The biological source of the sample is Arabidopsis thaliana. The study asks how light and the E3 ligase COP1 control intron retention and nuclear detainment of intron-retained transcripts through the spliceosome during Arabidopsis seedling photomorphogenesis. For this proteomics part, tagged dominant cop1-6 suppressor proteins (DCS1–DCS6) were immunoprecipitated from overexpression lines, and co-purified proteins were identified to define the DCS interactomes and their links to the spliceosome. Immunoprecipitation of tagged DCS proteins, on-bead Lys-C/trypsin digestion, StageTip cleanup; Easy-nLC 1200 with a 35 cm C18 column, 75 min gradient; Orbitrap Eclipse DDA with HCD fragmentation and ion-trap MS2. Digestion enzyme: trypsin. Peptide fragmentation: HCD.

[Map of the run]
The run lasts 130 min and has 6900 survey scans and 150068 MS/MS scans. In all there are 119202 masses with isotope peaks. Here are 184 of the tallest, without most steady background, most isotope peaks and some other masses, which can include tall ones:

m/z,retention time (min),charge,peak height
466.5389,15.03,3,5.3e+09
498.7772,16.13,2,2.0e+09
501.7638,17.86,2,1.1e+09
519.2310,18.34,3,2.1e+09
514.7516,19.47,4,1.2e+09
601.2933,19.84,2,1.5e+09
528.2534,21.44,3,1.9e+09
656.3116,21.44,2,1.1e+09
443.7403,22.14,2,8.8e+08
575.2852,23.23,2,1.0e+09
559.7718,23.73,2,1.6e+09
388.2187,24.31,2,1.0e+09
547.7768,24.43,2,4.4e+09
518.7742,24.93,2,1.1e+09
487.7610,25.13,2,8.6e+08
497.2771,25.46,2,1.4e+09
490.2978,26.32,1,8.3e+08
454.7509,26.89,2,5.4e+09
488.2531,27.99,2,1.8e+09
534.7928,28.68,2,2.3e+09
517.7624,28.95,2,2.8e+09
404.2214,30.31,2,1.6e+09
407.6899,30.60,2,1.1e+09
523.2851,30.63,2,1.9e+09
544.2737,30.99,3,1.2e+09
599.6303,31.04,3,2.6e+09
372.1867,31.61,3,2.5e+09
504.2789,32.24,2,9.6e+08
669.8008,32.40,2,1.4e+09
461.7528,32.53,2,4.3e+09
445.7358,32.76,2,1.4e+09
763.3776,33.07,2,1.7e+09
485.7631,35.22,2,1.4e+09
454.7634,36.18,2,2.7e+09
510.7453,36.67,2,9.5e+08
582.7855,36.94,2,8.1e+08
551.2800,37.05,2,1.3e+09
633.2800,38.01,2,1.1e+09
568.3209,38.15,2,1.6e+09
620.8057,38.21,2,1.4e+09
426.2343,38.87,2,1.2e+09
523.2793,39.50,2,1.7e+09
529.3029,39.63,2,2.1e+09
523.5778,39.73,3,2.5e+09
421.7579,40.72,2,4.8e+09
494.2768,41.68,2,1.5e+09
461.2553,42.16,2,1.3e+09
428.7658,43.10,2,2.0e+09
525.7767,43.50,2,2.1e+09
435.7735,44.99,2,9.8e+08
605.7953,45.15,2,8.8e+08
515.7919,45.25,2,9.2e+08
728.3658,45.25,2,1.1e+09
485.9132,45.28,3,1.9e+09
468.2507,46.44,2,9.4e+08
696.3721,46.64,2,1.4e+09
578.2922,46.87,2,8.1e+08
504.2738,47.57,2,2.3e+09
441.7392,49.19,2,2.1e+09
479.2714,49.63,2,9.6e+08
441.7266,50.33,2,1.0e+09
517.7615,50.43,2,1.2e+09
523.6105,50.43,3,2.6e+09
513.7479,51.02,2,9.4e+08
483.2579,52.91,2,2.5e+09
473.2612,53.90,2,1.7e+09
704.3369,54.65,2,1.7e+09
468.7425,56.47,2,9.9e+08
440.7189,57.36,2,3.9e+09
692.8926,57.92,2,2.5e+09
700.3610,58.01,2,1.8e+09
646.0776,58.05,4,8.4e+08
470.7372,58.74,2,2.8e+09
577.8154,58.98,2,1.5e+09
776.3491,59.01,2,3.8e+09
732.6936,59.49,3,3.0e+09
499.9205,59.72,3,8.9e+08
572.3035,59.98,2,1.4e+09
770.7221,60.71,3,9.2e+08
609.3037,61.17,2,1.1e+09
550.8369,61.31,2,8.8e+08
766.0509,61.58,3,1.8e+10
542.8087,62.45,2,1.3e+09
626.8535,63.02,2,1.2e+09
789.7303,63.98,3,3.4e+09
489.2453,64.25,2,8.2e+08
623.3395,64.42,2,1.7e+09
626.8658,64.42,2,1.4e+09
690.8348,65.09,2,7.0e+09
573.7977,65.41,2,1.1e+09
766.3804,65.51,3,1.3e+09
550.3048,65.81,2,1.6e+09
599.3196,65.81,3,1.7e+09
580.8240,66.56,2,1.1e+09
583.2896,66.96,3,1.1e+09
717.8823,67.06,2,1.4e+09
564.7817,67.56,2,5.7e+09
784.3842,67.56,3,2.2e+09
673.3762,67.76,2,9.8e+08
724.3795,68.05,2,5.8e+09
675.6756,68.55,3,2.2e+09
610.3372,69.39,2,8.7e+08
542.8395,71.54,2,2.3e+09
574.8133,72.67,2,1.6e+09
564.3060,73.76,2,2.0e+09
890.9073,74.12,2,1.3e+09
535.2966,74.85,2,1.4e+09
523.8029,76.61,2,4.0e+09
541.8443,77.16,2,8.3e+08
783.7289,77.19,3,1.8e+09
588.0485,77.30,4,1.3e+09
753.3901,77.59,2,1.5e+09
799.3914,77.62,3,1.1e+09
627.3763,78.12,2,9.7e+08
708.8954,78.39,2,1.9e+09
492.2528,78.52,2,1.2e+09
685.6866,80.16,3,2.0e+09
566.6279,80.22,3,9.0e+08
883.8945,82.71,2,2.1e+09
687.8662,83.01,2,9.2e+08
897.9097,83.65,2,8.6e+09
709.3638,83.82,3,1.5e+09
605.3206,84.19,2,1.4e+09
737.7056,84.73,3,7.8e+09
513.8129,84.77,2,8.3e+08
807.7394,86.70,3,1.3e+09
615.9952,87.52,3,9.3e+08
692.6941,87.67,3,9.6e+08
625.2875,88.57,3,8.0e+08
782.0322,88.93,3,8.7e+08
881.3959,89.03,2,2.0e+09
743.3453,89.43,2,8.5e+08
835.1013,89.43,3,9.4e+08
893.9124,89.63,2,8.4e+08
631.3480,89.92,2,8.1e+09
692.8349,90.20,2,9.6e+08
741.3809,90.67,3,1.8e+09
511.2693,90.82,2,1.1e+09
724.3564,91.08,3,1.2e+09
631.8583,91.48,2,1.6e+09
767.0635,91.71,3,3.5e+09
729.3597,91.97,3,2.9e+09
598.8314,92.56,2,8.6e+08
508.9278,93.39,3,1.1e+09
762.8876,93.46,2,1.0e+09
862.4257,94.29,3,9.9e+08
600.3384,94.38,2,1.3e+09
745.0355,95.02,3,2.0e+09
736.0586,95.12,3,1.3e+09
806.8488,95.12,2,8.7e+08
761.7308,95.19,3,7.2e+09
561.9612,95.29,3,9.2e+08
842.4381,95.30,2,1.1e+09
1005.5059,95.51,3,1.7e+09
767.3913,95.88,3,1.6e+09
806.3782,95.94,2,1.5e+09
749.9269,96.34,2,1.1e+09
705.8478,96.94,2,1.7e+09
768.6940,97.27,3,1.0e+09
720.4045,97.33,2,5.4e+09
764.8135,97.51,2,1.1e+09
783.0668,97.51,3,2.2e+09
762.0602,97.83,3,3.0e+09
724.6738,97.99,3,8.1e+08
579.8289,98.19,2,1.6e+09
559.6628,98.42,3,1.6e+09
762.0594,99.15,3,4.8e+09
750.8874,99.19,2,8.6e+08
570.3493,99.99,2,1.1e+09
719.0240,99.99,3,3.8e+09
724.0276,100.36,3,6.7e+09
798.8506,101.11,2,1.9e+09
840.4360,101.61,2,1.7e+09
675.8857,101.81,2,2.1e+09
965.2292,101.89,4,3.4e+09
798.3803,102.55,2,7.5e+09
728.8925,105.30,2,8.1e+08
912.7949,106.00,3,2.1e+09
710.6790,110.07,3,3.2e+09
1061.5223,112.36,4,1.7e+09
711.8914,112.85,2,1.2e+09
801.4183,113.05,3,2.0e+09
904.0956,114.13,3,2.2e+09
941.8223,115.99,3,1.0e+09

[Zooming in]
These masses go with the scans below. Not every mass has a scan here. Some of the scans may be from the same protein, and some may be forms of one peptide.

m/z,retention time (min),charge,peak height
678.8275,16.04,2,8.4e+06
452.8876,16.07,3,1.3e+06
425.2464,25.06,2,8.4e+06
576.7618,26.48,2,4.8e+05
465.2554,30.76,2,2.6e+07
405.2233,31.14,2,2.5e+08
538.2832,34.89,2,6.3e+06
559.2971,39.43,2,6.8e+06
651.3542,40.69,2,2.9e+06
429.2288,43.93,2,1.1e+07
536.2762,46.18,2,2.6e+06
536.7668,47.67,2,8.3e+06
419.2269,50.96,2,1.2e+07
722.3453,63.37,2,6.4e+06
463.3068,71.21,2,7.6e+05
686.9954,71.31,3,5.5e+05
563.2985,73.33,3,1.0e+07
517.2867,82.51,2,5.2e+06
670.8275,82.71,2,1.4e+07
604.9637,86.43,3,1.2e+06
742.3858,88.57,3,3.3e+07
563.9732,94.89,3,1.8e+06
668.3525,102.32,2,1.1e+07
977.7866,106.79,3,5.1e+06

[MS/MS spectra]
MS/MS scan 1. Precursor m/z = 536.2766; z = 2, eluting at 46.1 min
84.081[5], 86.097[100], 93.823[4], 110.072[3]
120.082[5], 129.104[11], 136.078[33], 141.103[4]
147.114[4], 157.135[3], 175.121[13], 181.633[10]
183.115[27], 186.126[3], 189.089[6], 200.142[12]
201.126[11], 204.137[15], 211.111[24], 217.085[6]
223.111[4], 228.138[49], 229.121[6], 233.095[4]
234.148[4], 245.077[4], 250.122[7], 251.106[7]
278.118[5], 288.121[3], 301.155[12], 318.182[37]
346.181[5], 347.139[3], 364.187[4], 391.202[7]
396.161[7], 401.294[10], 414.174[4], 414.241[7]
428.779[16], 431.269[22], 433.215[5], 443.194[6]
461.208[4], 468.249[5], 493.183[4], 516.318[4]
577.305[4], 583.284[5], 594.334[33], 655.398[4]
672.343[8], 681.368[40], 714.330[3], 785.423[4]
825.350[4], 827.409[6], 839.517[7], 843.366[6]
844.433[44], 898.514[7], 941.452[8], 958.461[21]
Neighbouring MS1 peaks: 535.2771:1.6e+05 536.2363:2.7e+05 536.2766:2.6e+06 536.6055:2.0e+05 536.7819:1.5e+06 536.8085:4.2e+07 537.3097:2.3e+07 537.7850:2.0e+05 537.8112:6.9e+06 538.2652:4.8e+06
Explained peaks: {"147.114": "y1", "204.137": "y2", "318.182": "y3", "431.269": "y4", "594.334": "y5", "681.368": "y6", "844.433": "y7", "228.138": "b2", "391.202": "b3", "129.104": "y1-H2O", "186.126": "y2-H2O", "301.155": "y3-NH3", "414.241": "y4-NH3", "577.305": "y5-NH3", "827.409": "y7-NH3", "941.452": "y8-NH3", "211.111": "b2-NH3", "461.208": "b4-NH3", "200.142": "a2", "223.111": "internal YS-CO", "233.095": "internal YS-H2O", "250.122": "internal NY-CO", "251.106": "internal YS", "278.118": "internal NY", "396.161": "internal YSY-H2O", "414.174": "internal YSY", "84.081": "immonium K-NH3", "86.097": "immonium L/I", "136.078": "immonium Y"}
What it could be:
- LNYSYLNGK - 99%
Source protein: Polyadenylate-binding protein 4 (PAB4, O22173)

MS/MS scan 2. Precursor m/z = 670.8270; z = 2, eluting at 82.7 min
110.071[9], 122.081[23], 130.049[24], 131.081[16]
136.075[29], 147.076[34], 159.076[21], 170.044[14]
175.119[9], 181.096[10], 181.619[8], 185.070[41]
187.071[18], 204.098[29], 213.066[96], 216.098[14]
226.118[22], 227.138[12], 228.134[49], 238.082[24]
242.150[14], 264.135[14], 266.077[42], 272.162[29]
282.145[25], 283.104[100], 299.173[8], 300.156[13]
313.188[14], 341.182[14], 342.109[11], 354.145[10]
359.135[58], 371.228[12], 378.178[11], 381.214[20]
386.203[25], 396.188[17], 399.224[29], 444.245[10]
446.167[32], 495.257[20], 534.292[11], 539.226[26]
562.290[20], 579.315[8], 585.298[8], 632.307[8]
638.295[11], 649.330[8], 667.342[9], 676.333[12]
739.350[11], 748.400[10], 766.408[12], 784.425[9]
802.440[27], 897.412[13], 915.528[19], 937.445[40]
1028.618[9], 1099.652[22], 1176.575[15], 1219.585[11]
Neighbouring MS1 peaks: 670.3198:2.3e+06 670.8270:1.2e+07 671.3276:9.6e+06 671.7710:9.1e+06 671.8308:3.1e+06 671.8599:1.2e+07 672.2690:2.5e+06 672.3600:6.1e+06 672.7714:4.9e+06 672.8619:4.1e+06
Explained peaks: -
What it could be: unidentified

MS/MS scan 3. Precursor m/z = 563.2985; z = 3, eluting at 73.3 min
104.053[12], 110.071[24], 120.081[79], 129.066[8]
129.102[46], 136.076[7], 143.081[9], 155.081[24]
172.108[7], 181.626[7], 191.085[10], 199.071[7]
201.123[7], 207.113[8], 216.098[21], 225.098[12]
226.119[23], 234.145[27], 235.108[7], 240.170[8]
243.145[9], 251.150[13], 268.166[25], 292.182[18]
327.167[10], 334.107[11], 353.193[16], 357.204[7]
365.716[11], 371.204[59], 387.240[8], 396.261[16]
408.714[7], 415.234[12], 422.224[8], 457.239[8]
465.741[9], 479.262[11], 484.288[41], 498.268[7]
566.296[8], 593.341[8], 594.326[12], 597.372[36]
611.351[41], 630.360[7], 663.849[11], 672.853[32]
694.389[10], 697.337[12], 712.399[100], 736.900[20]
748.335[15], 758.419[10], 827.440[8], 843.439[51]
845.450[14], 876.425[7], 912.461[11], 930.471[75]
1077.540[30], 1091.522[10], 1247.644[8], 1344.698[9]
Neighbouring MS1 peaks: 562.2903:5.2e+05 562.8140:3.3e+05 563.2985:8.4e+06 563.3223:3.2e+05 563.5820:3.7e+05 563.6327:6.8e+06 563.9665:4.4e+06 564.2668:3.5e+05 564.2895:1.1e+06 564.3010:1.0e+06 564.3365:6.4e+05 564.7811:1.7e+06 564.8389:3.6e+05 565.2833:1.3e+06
Explained peaks: {"234.145": "y2", "371.204": "y3", "484.288": "y4", "597.372": "y5", "712.399": "y6", "843.439": "y7", "422.224": "y7 2+", "930.471": "y8", "465.741": "y8 2+", "1077.540": "y9", "1247.644": "y11", "1344.698": "y12", "672.853": "y12 2+", "736.900": "y13 2+", "216.098": "b2", "498.268": "b5", "611.351": "b6", "758.419": "b7", "845.450": "b8", "1091.522": "b10", "129.102": "y1-H2O", "353.193": "y3-H2O", "694.389": "y6-H2O", "912.461": "y8-H2O", "663.849": "y12-H2O 2+", "199.071": "b2-NH3", "327.167": "b3-NH3", "593.341": "b6-H2O", "594.326": "b6-NH3", "827.440": "b8-H2O", "155.081": "internal PG", "207.113": "internal FS-CO", "225.098": "internal HS", "235.108": "internal FS", "243.145": "internal NK", "251.150": "internal LH", "268.166": "internal PGI", "334.107": "internal SMD", "396.261": "internal KPGI", "415.234": "internal PGIF", "479.262": "internal DILH", "104.053": "immonium M", "110.071": "immonium H", "120.081": "immonium F"}
What it could be:
- TNKPGIFSMDILHSK - 99%
Source protein: Pre-mRNA-processing factor 19 homolog 1 (PRP19A, Q94BR4)

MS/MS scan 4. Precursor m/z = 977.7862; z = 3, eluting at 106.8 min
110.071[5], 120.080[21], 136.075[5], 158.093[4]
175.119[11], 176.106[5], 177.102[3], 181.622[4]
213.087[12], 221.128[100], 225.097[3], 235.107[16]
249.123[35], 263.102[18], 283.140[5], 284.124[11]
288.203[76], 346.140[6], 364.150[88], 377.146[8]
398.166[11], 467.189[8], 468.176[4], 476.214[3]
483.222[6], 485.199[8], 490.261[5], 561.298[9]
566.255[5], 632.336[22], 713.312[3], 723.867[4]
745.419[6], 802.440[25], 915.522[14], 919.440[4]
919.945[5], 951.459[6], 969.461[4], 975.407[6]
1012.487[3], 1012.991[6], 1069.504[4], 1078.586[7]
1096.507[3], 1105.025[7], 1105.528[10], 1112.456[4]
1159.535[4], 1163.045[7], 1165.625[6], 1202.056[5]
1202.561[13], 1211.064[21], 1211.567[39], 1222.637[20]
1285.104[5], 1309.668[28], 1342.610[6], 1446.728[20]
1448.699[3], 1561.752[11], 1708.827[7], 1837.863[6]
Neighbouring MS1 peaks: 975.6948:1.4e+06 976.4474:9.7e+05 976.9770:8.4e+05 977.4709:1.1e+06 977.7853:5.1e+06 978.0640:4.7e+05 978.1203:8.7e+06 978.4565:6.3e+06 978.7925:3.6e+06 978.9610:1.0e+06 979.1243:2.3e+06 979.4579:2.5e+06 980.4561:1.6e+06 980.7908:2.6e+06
Explained peaks: {"175.119": "y1", "288.203": "y2", "490.261": "y4", "561.298": "y5", "632.336": "y6", "745.419": "y7", "802.440": "y8", "915.522": "y9", "1078.586": "y10", "1165.625": "y11", "1222.637": "y12", "1309.668": "y13", "1446.728": "y14", "723.867": "y14 2+", "1561.752": "y15", "1708.827": "y16", "1837.863": "y17", "919.440": "y17 2+", "1012.487": "y19 2+", "1069.504": "y20 2+", "1105.025": "y21 2+", "1211.064": "y23 2+", "249.123": "b2", "364.150": "b3", "158.093": "y1-NH3", "1096.507": "y21-NH3 2+", "1202.056": "y23-H2O 2+", "1202.561": "y23-NH3 2+", "346.140": "b3-H2O", "221.128": "a2", "213.087": "internal PD", "225.097": "internal HS", "235.107": "internal FD-CO", "263.102": "internal FD", "284.124": "internal PDA", "398.166": "internal PDAN", "485.199": "internal PDANS", "110.071": "immonium H", "120.080": "immonium F", "136.075": "immonium Y", "919.945": "y17 2+ 13C", "1012.991": "y19 2+ 13C", "1105.528": "y21 2+ 13C", "1211.567": "y23 2+ 13C"}
What it could be:
- TFDFPDANSVEFDHSGSYLGIAASDIR - 99%
Source protein: Pre-mRNA-processing factor 19 homolog 1 (PRP19A, Q94BR4)

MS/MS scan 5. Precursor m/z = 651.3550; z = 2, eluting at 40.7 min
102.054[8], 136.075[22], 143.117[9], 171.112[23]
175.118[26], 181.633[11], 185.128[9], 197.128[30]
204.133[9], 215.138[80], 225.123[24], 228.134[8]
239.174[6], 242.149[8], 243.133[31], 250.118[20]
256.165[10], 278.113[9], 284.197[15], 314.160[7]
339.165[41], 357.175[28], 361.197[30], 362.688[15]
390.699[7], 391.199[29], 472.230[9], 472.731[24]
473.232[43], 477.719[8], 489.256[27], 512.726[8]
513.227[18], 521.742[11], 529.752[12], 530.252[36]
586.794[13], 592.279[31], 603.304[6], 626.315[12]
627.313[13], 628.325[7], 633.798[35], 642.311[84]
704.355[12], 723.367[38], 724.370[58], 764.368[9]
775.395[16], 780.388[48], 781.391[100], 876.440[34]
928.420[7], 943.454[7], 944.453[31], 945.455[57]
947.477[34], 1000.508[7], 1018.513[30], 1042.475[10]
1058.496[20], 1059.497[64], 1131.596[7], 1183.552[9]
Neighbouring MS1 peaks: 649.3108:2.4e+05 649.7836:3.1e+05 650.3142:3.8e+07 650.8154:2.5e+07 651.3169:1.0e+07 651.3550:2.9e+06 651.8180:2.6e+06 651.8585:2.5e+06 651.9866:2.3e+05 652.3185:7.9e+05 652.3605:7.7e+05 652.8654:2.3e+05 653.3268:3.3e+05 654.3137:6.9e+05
Explained peaks: {"204.133": "y2", "603.304": "y6", "704.355": "y7", "775.395": "y8", "876.440": "y9", "947.477": "y10", "1018.513": "y11", "1131.596": "y12", "171.112": "b2", "284.197": "b3", "1000.508": "y11-H2O", "143.117": "a2"}
What it could be:
- VAIAATATNDAVGK - 90%
Source protein: Protein EXECUTER 1, chloroplastic (EX1, Q93YW0)
Looks chimeric with: ELNYGPHQWR [z=2] - y1 175.118, b2 243.133, b3 357.175, y2 361.197, y3 489.256, y4 626.315, y5 723.367, y6 780.388, y7 943.454

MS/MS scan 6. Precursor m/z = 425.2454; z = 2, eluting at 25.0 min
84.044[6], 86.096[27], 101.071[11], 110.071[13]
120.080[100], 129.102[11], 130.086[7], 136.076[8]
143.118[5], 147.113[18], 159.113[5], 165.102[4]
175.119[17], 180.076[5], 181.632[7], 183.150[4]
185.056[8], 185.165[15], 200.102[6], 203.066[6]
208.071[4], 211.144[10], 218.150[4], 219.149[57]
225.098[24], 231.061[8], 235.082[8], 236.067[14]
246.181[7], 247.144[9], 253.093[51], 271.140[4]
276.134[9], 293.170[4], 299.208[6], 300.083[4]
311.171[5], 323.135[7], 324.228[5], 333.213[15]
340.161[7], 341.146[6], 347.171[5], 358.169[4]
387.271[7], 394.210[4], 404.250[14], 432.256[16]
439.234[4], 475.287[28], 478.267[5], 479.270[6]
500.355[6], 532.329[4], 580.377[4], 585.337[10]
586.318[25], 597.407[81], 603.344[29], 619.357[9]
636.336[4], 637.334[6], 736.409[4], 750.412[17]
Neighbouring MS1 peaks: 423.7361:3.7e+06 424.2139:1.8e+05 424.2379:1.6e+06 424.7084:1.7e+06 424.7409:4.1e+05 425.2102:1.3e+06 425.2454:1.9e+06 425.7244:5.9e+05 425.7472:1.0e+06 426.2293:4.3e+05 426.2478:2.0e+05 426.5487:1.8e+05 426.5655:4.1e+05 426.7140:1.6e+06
Explained peaks: {"147.113": "y1", "246.181": "y2", "333.213": "y3", "404.250": "y4", "475.287": "y5", "603.344": "y6", "750.412": "y7", "247.144": "b2", "129.102": "y1-H2O", "130.086": "y1-NH3", "585.337": "y6-H2O", "586.318": "y6-NH3", "293.170": "y6-H2O 2+", "219.149": "a2", "200.102": "internal QA", "271.140": "internal QAA", "276.134": "internal FQ", "347.171": "internal FQA", "358.169": "internal QAAS", "84.044": "immonium Q-NH3", "101.071": "immonium Q", "120.080": "immonium F"}
What it could be:
- VFQAASVK - 99%
Source protein: Pre-mRNA-processing factor 19 homolog 1 (PRP19A, Q94BR4)

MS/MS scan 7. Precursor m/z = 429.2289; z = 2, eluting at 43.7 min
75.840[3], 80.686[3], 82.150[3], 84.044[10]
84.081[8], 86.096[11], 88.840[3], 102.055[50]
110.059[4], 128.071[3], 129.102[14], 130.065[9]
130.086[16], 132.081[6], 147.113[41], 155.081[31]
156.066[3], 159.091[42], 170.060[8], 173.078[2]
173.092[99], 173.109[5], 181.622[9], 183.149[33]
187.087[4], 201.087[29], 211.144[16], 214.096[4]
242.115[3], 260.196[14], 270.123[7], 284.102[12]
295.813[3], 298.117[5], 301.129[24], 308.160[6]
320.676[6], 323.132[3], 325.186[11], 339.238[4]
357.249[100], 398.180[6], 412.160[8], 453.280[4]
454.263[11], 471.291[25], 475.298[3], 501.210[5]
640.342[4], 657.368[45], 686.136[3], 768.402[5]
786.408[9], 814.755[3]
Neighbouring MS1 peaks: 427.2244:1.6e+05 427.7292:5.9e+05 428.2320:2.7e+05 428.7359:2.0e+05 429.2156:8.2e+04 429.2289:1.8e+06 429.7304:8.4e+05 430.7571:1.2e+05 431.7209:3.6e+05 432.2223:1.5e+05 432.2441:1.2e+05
Explained peaks: {"147.113": "y1", "260.196": "y2", "357.249": "y3", "471.291": "y4", "657.368": "y5", "786.408": "y6", "201.087": "b2", "501.210": "b4", "129.102": "y1-H2O", "130.086": "y1-NH3", "339.238": "y3-H2O", "453.280": "y4-H2O", "454.263": "y4-NH3", "640.342": "y5-NH3", "320.676": "y5-NH3 2+", "768.402": "y6-H2O", "173.092": "a2", "183.149": "internal PI-CO", "211.144": "internal PI", "301.129": "internal WN", "325.186": "internal NPI", "398.180": "internal WNP", "84.044": "immonium E-H2O", "84.081": "immonium K-NH3", "86.096": "immonium L/I", "102.055": "immonium E", "159.091": "immonium W"}
What it could be:
- AEWNPIK - 99%
Source protein: Pre-mRNA-processing factor 19 homolog 1 (PRP19A, Q94BR4)

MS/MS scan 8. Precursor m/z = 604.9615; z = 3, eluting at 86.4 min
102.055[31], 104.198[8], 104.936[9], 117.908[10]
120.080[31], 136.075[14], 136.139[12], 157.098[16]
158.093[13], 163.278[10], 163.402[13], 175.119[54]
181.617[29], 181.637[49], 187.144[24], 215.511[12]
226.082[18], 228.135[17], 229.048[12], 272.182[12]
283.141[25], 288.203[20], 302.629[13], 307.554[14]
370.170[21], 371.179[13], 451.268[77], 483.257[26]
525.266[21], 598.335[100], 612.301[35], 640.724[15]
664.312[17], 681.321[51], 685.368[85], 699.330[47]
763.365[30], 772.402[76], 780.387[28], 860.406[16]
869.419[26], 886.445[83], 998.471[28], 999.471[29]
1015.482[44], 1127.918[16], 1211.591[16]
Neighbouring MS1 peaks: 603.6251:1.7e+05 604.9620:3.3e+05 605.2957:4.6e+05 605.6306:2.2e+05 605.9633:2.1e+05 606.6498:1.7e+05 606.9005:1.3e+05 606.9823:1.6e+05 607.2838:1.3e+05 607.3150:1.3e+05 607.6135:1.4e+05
Explained peaks: {"175.119": "y1", "288.203": "y2", "451.268": "y3", "598.335": "y4", "685.368": "y5", "772.402": "y6", "886.445": "y7", "1015.482": "y8", "370.170": "b4", "483.257": "b5", "612.301": "b6", "699.330": "b7", "158.093": "y1-NH3", "869.419": "y7-NH3", "998.471": "y8-NH3", "681.321": "b7-H2O", "780.387": "b8-H2O", "157.098": "a2", "228.135": "a3", "283.141": "internal PAN", "525.266": "internal PANLE", "102.055": "immonium E", "120.080": "immonium F", "136.075": "immonium Y", "999.471": "y8-NH3 13C"}
What it could be:
- SPANLESVENSSFYLR - 99%
Source protein: Protein EXECUTER 1, chloroplastic (EX1, Q93YW0)

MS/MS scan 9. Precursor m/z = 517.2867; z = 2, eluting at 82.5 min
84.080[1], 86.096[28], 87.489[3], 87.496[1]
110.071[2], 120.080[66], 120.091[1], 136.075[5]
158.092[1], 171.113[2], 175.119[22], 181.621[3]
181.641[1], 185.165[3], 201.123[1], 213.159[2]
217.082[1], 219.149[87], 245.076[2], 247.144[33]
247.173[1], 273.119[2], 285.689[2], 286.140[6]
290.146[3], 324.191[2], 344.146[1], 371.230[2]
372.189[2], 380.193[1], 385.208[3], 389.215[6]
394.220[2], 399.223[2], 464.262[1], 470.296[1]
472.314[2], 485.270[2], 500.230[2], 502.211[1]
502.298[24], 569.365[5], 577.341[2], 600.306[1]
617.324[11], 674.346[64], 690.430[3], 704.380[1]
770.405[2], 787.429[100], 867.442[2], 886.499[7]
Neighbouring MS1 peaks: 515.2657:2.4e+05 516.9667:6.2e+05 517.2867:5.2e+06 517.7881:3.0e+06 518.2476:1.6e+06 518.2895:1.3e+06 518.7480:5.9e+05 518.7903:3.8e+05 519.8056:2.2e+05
Explained peaks: {"175.119": "y1", "290.146": "y2", "389.215": "y3", "502.298": "y4", "617.324": "y5", "674.346": "y6", "787.429": "y7", "394.220": "y7 2+", "886.499": "y8", "247.144": "b2", "158.092": "y1-NH3", "273.119": "y2-NH3", "372.189": "y3-NH3", "485.270": "y4-NH3", "770.405": "y7-NH3", "219.149": "a2", "171.113": "internal IG", "185.165": "internal VI-CO", "213.159": "internal VI", "286.140": "internal IGD", "385.208": "internal VIGD", "399.223": "internal IGDI", "86.096": "immonium L/I", "120.080": "immonium F"}
What it could be:
- FVIGDIVDR - 99%
Source protein: Protein EXECUTER 1, chloroplastic (EX1, Q93YW0)

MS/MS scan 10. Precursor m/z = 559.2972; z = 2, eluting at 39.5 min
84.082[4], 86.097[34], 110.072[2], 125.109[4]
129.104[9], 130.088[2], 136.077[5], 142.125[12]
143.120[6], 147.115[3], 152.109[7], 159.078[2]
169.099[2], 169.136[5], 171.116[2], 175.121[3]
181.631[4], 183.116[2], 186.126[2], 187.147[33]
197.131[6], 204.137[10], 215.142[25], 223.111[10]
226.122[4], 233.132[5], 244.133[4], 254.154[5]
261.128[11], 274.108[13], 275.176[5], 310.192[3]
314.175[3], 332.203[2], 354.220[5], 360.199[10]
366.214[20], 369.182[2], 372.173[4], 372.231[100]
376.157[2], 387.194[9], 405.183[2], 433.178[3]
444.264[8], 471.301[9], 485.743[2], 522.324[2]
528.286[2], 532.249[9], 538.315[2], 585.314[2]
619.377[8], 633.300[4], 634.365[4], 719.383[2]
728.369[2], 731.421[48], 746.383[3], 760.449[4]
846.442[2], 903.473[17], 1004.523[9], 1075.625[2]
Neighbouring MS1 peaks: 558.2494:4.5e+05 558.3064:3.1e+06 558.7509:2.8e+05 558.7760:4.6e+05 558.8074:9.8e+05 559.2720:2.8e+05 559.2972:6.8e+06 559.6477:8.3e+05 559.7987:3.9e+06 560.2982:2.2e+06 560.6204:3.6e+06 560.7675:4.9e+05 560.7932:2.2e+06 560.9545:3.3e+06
Explained peaks: {"147.115": "y1", "204.137": "y2", "275.176": "y3", "372.231": "y4", "471.301": "y5", "634.365": "y6", "731.421": "y7", "366.214": "y7 2+", "903.473": "y9", "1004.523": "y10", "215.142": "b2", "387.194": "b4", "746.383": "b7", "129.104": "y1-H2O", "130.088": "y1-NH3", "186.126": "y2-H2O", "354.220": "y4-H2O", "197.131": "b2-H2O", "254.154": "b3-H2O", "369.182": "b4-H2O", "728.369": "b7-H2O", "187.147": "a2", "159.078": "internal TG", "169.099": "internal PA", "226.122": "internal PAG", "233.132": "internal PY-CO", "261.128": "internal PY", "274.108": "internal TGD", "360.199": "internal PYV", "376.157": "internal DPY", "433.178": "internal GDPY", "585.314": "internal PYVPAG", "84.082": "immonium K-NH3", "86.097": "immonium L/I", "136.077": "immonium Y"}
What it could be:
- LTGDPYVPAGK - 99%
Source protein: Protein EXECUTER 1, chloroplastic (EX1, Q93YW0)

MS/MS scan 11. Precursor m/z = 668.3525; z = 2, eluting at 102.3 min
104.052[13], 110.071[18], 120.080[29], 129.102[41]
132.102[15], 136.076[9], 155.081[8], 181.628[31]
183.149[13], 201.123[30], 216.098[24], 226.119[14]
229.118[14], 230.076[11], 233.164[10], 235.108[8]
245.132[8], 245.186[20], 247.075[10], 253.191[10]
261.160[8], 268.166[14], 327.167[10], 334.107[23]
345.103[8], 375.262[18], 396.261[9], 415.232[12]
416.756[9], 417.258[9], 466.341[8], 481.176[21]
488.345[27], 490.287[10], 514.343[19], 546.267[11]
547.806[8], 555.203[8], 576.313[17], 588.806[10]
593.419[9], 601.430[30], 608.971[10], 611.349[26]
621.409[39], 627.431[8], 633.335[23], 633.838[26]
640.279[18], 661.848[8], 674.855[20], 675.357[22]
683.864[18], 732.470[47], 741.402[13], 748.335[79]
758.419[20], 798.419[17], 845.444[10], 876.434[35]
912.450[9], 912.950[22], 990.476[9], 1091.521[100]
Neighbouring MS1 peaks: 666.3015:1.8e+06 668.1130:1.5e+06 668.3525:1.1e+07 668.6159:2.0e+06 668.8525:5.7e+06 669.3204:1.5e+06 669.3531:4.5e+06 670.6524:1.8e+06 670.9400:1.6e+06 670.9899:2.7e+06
Against scan 3, the neutral mass is about 352.18 Da lighter. Shared peaks include that scan's b2, b6, b7, b8 and b10. Shifted by that mass: scan 3's y4 to 132.102 (y1 here), y5 to 245.186 (y2 here).
Explained peaks: {"132.102": "y1", "245.186": "y2", "216.098": "b2", "611.349": "b6", "758.419": "b7", "845.444": "b8", "1091.521": "b10", "546.267": "b10 2+", "327.167": "b3-NH3", "741.402": "b7-NH3", "268.166": "internal PGI", "334.107": "internal SMD", "396.261": "internal KPGI", "415.232": "internal PGIF", "481.176": "internal FSMD", "104.052": "immonium M", "120.080": "immonium F"}
What it could be:
- TNKPGIFSMDIL - 99%
Source protein: Pre-mRNA-processing factor 19 homolog 1 (PRP19A, Q94BR4)

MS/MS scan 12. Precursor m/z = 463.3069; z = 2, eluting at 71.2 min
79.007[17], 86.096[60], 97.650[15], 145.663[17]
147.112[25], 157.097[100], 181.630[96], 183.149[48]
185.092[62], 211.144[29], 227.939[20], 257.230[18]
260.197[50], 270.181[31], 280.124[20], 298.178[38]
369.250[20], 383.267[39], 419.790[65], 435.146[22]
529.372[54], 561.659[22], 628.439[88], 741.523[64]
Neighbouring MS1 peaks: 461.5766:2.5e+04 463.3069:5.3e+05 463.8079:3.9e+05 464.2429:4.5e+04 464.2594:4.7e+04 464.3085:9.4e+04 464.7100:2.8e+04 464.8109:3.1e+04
Explained peaks: {"147.112": "y1", "260.197": "y2", "529.372": "y5", "628.439": "y6", "741.523": "y7", "419.790": "y8 2+", "185.092": "b2", "298.178": "b3", "157.097": "a2", "270.181": "a3", "183.149": "internal PL-CO", "211.144": "internal PL", "369.250": "internal VVAV", "383.267": "internal LVVA", "86.096": "immonium L/I"}
What it could be:
- SPLVVAVLK - 99%
Source protein: Brefeldin A-inhibited guanine nucleotide-exchange protein 1 (BIG1, F4JSZ5)

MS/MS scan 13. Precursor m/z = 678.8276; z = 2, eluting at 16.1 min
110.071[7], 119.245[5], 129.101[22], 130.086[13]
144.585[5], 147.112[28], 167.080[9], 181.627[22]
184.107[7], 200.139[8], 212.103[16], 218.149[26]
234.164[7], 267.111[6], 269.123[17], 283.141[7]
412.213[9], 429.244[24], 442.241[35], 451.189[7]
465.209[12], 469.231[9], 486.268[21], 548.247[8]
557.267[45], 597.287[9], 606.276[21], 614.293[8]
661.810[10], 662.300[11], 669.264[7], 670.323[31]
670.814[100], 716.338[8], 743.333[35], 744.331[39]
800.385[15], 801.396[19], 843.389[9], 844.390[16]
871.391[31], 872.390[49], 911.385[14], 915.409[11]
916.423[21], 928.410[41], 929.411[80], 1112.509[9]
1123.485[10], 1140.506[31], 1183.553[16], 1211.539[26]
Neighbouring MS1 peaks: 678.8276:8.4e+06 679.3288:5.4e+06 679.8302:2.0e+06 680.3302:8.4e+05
Explained peaks: {"147.112": "y1", "218.149": "y2", "429.244": "y4", "486.268": "y5", "800.385": "y8", "915.409": "y9", "442.241": "b4", "557.267": "b5", "614.293": "b6", "743.333": "b7", "871.391": "b8", "928.410": "b9", "129.101": "y1-H2O", "130.086": "y1-NH3", "200.139": "y2-H2O", "412.213": "y4-NH3", "469.231": "y5-NH3", "911.385": "b9-NH3", "843.389": "a8", "670.323": "parent-NH3 2+", "269.123": "internal GPN", "283.141": "internal QGP"}
What it could be:
- RGIDDGEQGPNAK - 99%
Source protein: Pre-mRNA-processing factor 19 homolog 1 (PRP19A, Q94BR4)

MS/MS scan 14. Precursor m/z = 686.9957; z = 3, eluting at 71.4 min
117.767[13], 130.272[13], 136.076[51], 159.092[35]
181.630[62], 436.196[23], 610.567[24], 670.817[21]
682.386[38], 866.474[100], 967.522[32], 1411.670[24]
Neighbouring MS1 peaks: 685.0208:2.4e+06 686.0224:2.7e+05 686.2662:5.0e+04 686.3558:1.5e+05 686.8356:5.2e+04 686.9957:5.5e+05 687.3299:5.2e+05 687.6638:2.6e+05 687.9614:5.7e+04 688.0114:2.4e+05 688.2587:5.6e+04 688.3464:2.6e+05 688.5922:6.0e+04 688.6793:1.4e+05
Explained peaks: {"682.386": "y6", "866.474": "y8", "967.522": "y9", "670.817": "y12 2+", "1411.670": "y13", "136.076": "immonium Y", "159.092": "immonium W"}
What it could be:
- YGGWALAEDETPSPHSITK - 90%
Source protein: SLH domain-containing protein (Q9LI75)

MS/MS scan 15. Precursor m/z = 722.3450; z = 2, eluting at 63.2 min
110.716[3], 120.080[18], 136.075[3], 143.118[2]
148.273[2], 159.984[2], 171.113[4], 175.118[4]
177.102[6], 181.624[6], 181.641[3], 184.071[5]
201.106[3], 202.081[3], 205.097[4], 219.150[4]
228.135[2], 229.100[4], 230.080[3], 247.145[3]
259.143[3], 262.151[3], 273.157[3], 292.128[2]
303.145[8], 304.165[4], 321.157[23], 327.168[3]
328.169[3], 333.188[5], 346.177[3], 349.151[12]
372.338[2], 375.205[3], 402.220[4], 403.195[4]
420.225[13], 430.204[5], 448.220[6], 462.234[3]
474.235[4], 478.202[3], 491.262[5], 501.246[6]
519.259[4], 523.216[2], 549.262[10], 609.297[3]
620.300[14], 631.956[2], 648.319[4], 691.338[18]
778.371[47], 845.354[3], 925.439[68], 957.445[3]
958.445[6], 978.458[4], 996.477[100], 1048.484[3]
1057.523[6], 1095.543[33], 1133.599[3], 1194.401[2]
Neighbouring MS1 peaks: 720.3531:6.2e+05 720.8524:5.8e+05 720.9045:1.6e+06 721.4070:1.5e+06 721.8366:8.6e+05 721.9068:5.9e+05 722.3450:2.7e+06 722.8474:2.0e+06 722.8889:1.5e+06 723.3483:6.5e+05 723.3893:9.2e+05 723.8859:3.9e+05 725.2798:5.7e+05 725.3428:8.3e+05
Explained peaks: {"175.118": "y1", "262.151": "y2", "333.188": "y3", "462.234": "y4", "549.262": "y5", "620.300": "y6", "691.338": "y7", "778.371": "y8", "925.439": "y9", "996.477": "y10", "1095.543": "y11", "202.081": "b3", "349.151": "b4", "448.220": "b5", "519.259": "b6", "978.458": "y10-H2O", "184.071": "b3-H2O", "501.246": "b6-H2O", "648.319": "b7-H2O", "321.157": "a4", "420.225": "a5", "491.262": "a6", "143.118": "internal VA-CO", "171.113": "internal VA", "177.102": "internal GF-CO", "205.097": "internal GF", "219.150": "internal FV-CO", "247.145": "internal FV", "292.128": "internal SGF", "304.165": "internal GFV", "375.205": "internal GFVA", "120.080": "immonium F"}
What it could be:
- GSGFVAFSAASEASR - 99%
Source protein: Polyadenylate-binding protein 4 (PAB4, O22173)

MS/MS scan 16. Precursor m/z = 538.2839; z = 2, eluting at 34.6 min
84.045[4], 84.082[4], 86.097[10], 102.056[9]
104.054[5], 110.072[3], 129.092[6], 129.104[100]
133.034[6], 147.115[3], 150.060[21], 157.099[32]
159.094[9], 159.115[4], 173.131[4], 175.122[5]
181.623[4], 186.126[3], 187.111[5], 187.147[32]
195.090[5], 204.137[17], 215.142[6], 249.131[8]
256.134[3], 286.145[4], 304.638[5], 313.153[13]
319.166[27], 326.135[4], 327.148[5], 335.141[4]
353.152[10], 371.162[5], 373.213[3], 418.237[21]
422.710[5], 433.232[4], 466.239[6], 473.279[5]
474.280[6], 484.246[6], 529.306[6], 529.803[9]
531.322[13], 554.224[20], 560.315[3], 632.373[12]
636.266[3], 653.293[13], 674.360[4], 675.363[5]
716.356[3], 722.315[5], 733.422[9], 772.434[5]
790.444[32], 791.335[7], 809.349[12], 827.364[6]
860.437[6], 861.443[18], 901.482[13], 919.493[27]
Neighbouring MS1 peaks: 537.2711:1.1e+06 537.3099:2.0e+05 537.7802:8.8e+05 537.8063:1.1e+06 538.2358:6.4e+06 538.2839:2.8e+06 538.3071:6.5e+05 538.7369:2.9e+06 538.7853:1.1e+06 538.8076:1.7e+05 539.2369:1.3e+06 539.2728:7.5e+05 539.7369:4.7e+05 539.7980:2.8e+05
Explained peaks: {"147.115": "y1", "204.137": "y2", "319.166": "y3", "418.237": "y4", "531.322": "y5", "632.373": "y6", "733.422": "y7", "790.444": "y8", "919.493": "y9", "157.099": "b2", "286.145": "b3", "186.126": "y2-H2O", "187.111": "y2-NH3", "772.434": "y8-H2O", "901.482": "y9-H2O", "129.104": "a2", "187.147": "internal TL-CO", "215.142": "internal TL", "373.213": "internal GTTL", "84.045": "immonium E-H2O", "84.082": "immonium K-NH3", "86.097": "immonium L/I", "102.056": "immonium E"}
What it could be:
- GVEGTTLVDGK - 99%
Source protein: Protein EXECUTER 1, chloroplastic (EX1, Q93YW0)

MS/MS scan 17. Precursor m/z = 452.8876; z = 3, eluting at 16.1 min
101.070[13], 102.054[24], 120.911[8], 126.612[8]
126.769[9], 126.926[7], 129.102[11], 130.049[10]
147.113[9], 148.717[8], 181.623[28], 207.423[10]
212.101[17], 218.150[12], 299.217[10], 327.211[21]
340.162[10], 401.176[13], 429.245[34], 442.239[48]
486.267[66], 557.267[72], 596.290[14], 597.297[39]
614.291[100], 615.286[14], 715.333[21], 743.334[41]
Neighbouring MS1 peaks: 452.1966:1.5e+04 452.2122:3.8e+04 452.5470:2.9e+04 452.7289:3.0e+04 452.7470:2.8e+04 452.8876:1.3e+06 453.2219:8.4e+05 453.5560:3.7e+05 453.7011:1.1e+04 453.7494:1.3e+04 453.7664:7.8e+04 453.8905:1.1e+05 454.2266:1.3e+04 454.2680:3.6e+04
Same neutral mass as scan 13, in a different charge state and at about the same time. The peaks in common include that scan's b4, b5, b6, b7, y1, y2, y4 and y5.
Explained peaks: {"147.113": "y1", "218.150": "y2", "429.245": "y4", "486.267": "y5", "327.211": "b3", "442.239": "b4", "557.267": "b5", "614.291": "b6", "743.334": "b7", "129.102": "y1-H2O", "597.297": "y6-NH3", "299.217": "a3", "715.333": "a7", "212.101": "internal PN", "340.162": "internal GPNA", "101.070": "immonium Q", "102.054": "immonium E"}
What it could be:
- RGIDDGEQGPNAK - 99%
Source protein: Pre-mRNA-processing factor 19 homolog 1 (PRP19A, Q94BR4)

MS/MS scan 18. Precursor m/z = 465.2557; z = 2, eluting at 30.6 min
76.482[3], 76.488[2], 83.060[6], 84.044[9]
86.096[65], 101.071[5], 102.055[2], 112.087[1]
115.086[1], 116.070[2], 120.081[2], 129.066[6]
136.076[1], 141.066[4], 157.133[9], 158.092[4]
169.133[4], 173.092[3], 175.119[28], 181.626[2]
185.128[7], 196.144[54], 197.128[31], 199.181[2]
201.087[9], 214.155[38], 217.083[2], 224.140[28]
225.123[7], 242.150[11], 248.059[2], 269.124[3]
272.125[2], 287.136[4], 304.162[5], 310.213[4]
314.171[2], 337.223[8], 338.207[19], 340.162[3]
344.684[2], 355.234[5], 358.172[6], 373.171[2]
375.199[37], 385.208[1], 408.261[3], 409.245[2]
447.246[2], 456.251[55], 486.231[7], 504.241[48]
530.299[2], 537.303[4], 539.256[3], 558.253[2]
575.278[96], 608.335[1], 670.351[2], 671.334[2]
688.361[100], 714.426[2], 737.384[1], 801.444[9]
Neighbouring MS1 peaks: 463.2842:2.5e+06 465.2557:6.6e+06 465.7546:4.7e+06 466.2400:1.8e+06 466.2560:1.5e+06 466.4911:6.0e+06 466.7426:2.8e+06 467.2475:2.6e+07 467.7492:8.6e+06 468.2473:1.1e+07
Explained peaks: {"175.119": "y1", "304.162": "y2", "375.199": "y3", "504.241": "y4", "575.278": "y5", "688.361": "y6", "344.684": "y6 2+", "801.444": "y7", "242.150": "b2", "355.234": "b3", "158.092": "y1-NH3", "287.136": "y2-NH3", "358.172": "y3-NH3", "486.231": "y4-H2O", "558.253": "y5-NH3", "670.351": "y6-H2O", "671.334": "y6-NH3", "224.140": "b2-H2O", "225.123": "b2-NH3", "337.223": "b3-H2O", "338.207": "b3-NH3", "408.261": "b4-H2O", "409.245": "b4-NH3", "537.303": "b5-H2O", "608.335": "b6-H2O", "737.384": "b7-H2O", "101.071": "a1", "214.155": "a2", "456.251": "parent-H2O 2+", "157.133": "internal LA-CO", "173.092": "internal AE-CO", "185.128": "internal LA", "201.087": "internal AE", "272.125": "internal AEA", "314.171": "internal LAE", "385.208": "internal LAEA", "84.044": "immonium E-H2O", "86.096": "immonium L/I", "102.055": "immonium E", "112.087": "immonium R-NH3"}
What it could be:
- QLLAEAER - 99%
Source protein: Pre-mRNA-processing factor 19 homolog 1 (PRP19A, Q94BR4)

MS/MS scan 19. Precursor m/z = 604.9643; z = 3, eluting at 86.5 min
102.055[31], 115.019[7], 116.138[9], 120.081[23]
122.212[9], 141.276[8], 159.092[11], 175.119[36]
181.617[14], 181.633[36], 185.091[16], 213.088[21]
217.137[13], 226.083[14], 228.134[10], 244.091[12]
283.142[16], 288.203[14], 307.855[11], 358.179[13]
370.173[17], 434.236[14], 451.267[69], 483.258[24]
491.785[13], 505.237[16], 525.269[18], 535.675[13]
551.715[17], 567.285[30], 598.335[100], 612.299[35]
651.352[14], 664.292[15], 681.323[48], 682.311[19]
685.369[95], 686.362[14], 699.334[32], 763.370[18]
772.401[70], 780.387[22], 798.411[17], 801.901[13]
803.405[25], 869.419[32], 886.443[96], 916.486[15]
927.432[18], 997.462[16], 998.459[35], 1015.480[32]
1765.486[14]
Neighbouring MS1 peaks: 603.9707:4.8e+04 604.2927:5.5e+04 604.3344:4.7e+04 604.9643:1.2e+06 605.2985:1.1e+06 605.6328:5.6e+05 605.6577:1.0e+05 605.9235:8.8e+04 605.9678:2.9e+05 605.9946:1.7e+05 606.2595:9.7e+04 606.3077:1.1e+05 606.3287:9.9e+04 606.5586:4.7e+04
Same precursor as scan 8 and at about the same time. The peaks in common include scan 8's y1, y2, y3, y4, y5, y6, y7 and y8.
Explained peaks: {"175.119": "y1", "288.203": "y2", "451.267": "y3", "598.335": "y4", "685.369": "y5", "772.401": "y6", "886.443": "y7", "1015.480": "y8", "185.091": "b2", "370.173": "b4", "483.258": "b5", "612.299": "b6", "699.334": "b7", "927.432": "b9", "434.236": "y3-NH3", "869.419": "y7-NH3", "998.459": "y8-NH3", "681.323": "b7-H2O", "682.311": "b7-NH3", "780.387": "b8-H2O", "228.134": "a3", "226.083": "internal EN-H2O", "244.091": "internal EN", "283.142": "internal PAN", "525.269": "internal PANLE", "102.055": "immonium E", "120.081": "immonium F"}
What it could be:
- SPANLESVENSSFYLR - 98%
Source protein: Protein EXECUTER 1, chloroplastic (EX1, Q93YW0)

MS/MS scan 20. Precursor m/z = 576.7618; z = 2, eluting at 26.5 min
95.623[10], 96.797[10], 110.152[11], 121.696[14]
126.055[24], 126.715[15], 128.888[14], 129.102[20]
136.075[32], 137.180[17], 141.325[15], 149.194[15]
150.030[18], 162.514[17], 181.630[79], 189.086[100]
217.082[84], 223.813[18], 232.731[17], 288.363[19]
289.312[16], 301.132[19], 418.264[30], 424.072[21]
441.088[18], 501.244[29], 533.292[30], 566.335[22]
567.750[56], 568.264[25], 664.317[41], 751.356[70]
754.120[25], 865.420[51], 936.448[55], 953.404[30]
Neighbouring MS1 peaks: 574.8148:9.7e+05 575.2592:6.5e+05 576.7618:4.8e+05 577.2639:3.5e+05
Explained peaks: {"418.264": "y4", "533.292": "y5", "751.356": "y7", "865.420": "y8", "936.448": "y9", "217.082": "b2", "129.102": "y1-H2O", "189.086": "a2", "567.750": "parent-H2O 2+"}
What it could be:
- SEANSMDASLK - 90%
Source protein: Brefeldin A-inhibited guanine nucleotide-exchange protein 1 (BIG1, F4JSZ5)

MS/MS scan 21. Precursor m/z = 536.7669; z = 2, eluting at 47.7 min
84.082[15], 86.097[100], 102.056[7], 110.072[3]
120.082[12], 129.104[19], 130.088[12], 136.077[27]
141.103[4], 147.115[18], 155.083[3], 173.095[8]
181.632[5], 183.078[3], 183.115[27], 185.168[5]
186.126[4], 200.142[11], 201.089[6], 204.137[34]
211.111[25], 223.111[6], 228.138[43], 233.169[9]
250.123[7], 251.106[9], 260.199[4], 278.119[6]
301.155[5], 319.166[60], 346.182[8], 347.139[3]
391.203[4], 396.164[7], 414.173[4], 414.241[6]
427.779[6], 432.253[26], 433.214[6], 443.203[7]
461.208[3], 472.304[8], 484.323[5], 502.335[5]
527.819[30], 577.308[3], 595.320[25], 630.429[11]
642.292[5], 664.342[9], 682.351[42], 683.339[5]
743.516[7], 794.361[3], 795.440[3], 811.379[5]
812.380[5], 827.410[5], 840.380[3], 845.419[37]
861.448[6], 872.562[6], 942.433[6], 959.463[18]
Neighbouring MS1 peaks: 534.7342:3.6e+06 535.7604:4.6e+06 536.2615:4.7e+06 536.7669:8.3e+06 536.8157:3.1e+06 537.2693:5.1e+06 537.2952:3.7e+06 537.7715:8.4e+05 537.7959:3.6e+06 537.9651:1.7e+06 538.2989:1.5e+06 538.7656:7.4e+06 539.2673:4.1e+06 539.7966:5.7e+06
Against scan 1, this peptide measures about 0.98 Da heavier. Shared peaks include scan 1's b2, b3, y1 and y2. Shifted by that mass: that scan's y3 to 319.166, y4 to 432.253, y5 to 595.320, y6 to 682.351, y7 to 845.419.
Explained peaks: {"147.115": "y1", "204.137": "y2", "319.166": "y3", "432.253": "y4", "595.320": "y5", "682.351": "y6", "845.419": "y7", "959.463": "y8", "228.138": "b2", "391.203": "b3", "129.104": "y1-H2O", "130.088": "y1-NH3", "186.126": "y2-H2O", "301.155": "y3-H2O", "414.241": "y4-H2O", "664.342": "y6-H2O", "827.410": "y7-H2O", "942.433": "y8-NH3", "211.111": "b2-NH3", "461.208": "b4-NH3", "200.142": "a2", "223.111": "internal YS-CO", "250.123": "internal NY-CO", "251.106": "internal YS", "278.119": "internal NY", "396.164": "internal YSY-H2O", "414.173": "internal YSY", "84.082": "immonium K-NH3", "86.097": "immonium L/I", "136.077": "immonium Y"}
What it could be:
- LNYSYLN[+0.9840]GK - 99%
Source protein: Polyadenylate-binding protein 4 (PAB4, O22173)

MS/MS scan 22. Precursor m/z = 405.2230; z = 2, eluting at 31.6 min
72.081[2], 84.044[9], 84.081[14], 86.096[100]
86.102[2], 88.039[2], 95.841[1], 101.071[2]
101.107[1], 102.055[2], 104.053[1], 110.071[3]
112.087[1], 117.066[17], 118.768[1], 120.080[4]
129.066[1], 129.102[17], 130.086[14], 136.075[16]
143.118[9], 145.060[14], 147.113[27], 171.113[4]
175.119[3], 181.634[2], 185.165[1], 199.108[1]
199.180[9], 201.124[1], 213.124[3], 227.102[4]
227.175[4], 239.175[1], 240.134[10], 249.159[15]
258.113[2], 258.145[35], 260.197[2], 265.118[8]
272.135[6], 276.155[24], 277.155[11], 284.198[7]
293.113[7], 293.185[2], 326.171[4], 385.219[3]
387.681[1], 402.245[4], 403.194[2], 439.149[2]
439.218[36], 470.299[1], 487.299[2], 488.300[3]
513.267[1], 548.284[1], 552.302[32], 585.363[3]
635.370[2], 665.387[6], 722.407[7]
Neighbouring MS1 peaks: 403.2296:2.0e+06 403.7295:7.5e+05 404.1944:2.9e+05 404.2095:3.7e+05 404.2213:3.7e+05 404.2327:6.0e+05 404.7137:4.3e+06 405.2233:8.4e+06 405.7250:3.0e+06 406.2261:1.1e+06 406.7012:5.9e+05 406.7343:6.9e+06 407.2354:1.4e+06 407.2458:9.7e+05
Explained peaks: {"147.113": "y1", "276.155": "y2", "439.218": "y3", "552.302": "y4", "665.387": "y5", "722.407": "y6", "145.060": "b2", "258.145": "b3", "129.102": "y1-H2O", "130.086": "y1-NH3", "240.134": "b3-H2O", "117.066": "a2", "143.118": "internal GL-CO", "171.113": "internal GL", "199.180": "internal LL-CO", "227.175": "internal LL", "249.159": "internal LY-CO", "265.118": "internal YE-CO", "277.155": "internal LY", "284.198": "internal GLL", "293.113": "internal YE", "84.044": "immonium E-H2O", "84.081": "immonium K-NH3", "86.096": "immonium L/I", "101.107": "immonium K", "102.055": "immonium E", "136.075": "immonium Y"}
What it could be:
- SGLLYEK - 99%
Source protein: Pre-mRNA-processing factor 19 homolog 1 (PRP19A, Q94BR4)

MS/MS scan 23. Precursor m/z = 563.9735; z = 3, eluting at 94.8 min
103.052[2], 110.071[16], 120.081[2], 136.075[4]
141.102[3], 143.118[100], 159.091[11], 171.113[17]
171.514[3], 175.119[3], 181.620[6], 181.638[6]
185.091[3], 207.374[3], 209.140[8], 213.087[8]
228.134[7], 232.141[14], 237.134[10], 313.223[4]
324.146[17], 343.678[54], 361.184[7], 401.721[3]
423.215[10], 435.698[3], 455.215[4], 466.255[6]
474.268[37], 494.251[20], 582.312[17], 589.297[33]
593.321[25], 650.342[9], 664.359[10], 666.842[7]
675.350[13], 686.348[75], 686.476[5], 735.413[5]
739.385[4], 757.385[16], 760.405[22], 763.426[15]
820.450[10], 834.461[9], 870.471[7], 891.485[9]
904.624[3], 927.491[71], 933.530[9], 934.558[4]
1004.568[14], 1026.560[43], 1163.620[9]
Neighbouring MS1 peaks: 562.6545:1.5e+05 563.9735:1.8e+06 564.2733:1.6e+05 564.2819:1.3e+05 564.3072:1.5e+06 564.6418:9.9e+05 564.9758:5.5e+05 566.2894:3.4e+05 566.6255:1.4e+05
Explained peaks: {"175.119": "y1", "232.141": "y2", "361.184": "y3", "474.268": "y4", "589.297": "y5", "686.348": "y6", "343.678": "y6 2+", "757.385": "y7", "870.471": "y8", "927.491": "y9", "1026.560": "y10", "1163.620": "y11", "582.312": "y11 2+", "675.350": "y12 2+", "760.405": "y14 2+", "171.113": "b2", "228.134": "b3", "664.359": "b6", "763.426": "b7", "820.450": "b8", "933.530": "b9", "1004.568": "b10", "666.842": "y12-NH3 2+", "401.721": "b8-H2O 2+", "143.118": "a2", "185.091": "internal PD-CO", "209.140": "internal HV-CO", "213.087": "internal PD", "237.134": "internal HV", "324.146": "internal WH", "423.215": "internal WHV", "455.215": "internal PDLE", "494.251": "internal GIWH", "110.071": "immonium H", "159.091": "immonium W"}
What it could be:
- GIGIWHVGLAPDLEGR - 99%
Source protein: Protein SEH1 (SEH1, Q93VR9)

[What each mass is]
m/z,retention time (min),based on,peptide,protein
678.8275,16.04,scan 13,RGIDDGEQGPNAK,PRP19A
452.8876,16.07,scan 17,RGIDDGEQGPNAK,PRP19A
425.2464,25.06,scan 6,VFQAASVK,PRP19A
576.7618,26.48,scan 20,SEANSMDASLK,BIG1
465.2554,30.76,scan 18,QLLAEAER,PRP19A
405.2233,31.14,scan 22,SGLLYEK,PRP19A
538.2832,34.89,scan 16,GVEGTTLVDGK,EX1
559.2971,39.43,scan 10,LTGDPYVPAGK,EX1
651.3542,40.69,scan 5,VAIAATATNDAVGK,EX1
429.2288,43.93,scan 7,AEWNPIK,PRP19A
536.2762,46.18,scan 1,LNYSYLNGK,PAB4
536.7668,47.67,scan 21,LNYSYLN[+0.9840]GK,PAB4
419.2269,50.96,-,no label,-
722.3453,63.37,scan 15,GSGFVAFSAASEASR,PAB4
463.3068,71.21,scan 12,SPLVVAVLK,BIG1
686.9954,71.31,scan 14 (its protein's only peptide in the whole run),YGGWALAEDETPSPHSITK,SLH domain-containing protein (Q9LI75) (rests on one peptide)
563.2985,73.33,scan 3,TNKPGIFSMDILHSK,PRP19A
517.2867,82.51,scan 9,FVIGDIVDR,EX1
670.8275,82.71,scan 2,no label,-
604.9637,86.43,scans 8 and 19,SPANLESVENSSFYLR,EX1
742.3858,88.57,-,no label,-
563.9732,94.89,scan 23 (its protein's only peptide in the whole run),GIGIWHVGLAPDLEGR,SEH1 (rests on one peptide)
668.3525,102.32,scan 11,TNKPGIFSMDIL,PRP19A
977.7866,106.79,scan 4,TFDFPDANSVEFDHSGSYLGIAASDIR,PRP19A

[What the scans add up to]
- Scans 1, 15 and 21: 2 peptides of Polyadenylate-binding protein 4 (PAB4, O22173). These scans cover residues 107-115 and 369-383 of its 662 residues.
- Scans 3, 4, 6, 7, 11, 13, 17, 18 and 22: 8 peptides of Pre-mRNA-processing factor 19 homolog 1 (PRP19A, Q94BR4). These scans cover residues 19-25, 127-134, 154-166, 220-234 and 432-473 of its 523 residues.
- Scans 5, 8, 9, 10, 16 and 19: 5 peptides of Protein EXECUTER 1, chloroplastic (EX1, Q93YW0). These scans cover residues 154-167, 413-421, 434-449, 461-471 and 588-598 of its 684 residues.
- Scans 12 and 20: 2 peptides of Brefeldin A-inhibited guanine nucleotide-exchange protein 1 (BIG1, F4JSZ5). These scans cover residues 196-206 and 1627-1635 of its 1687 residues.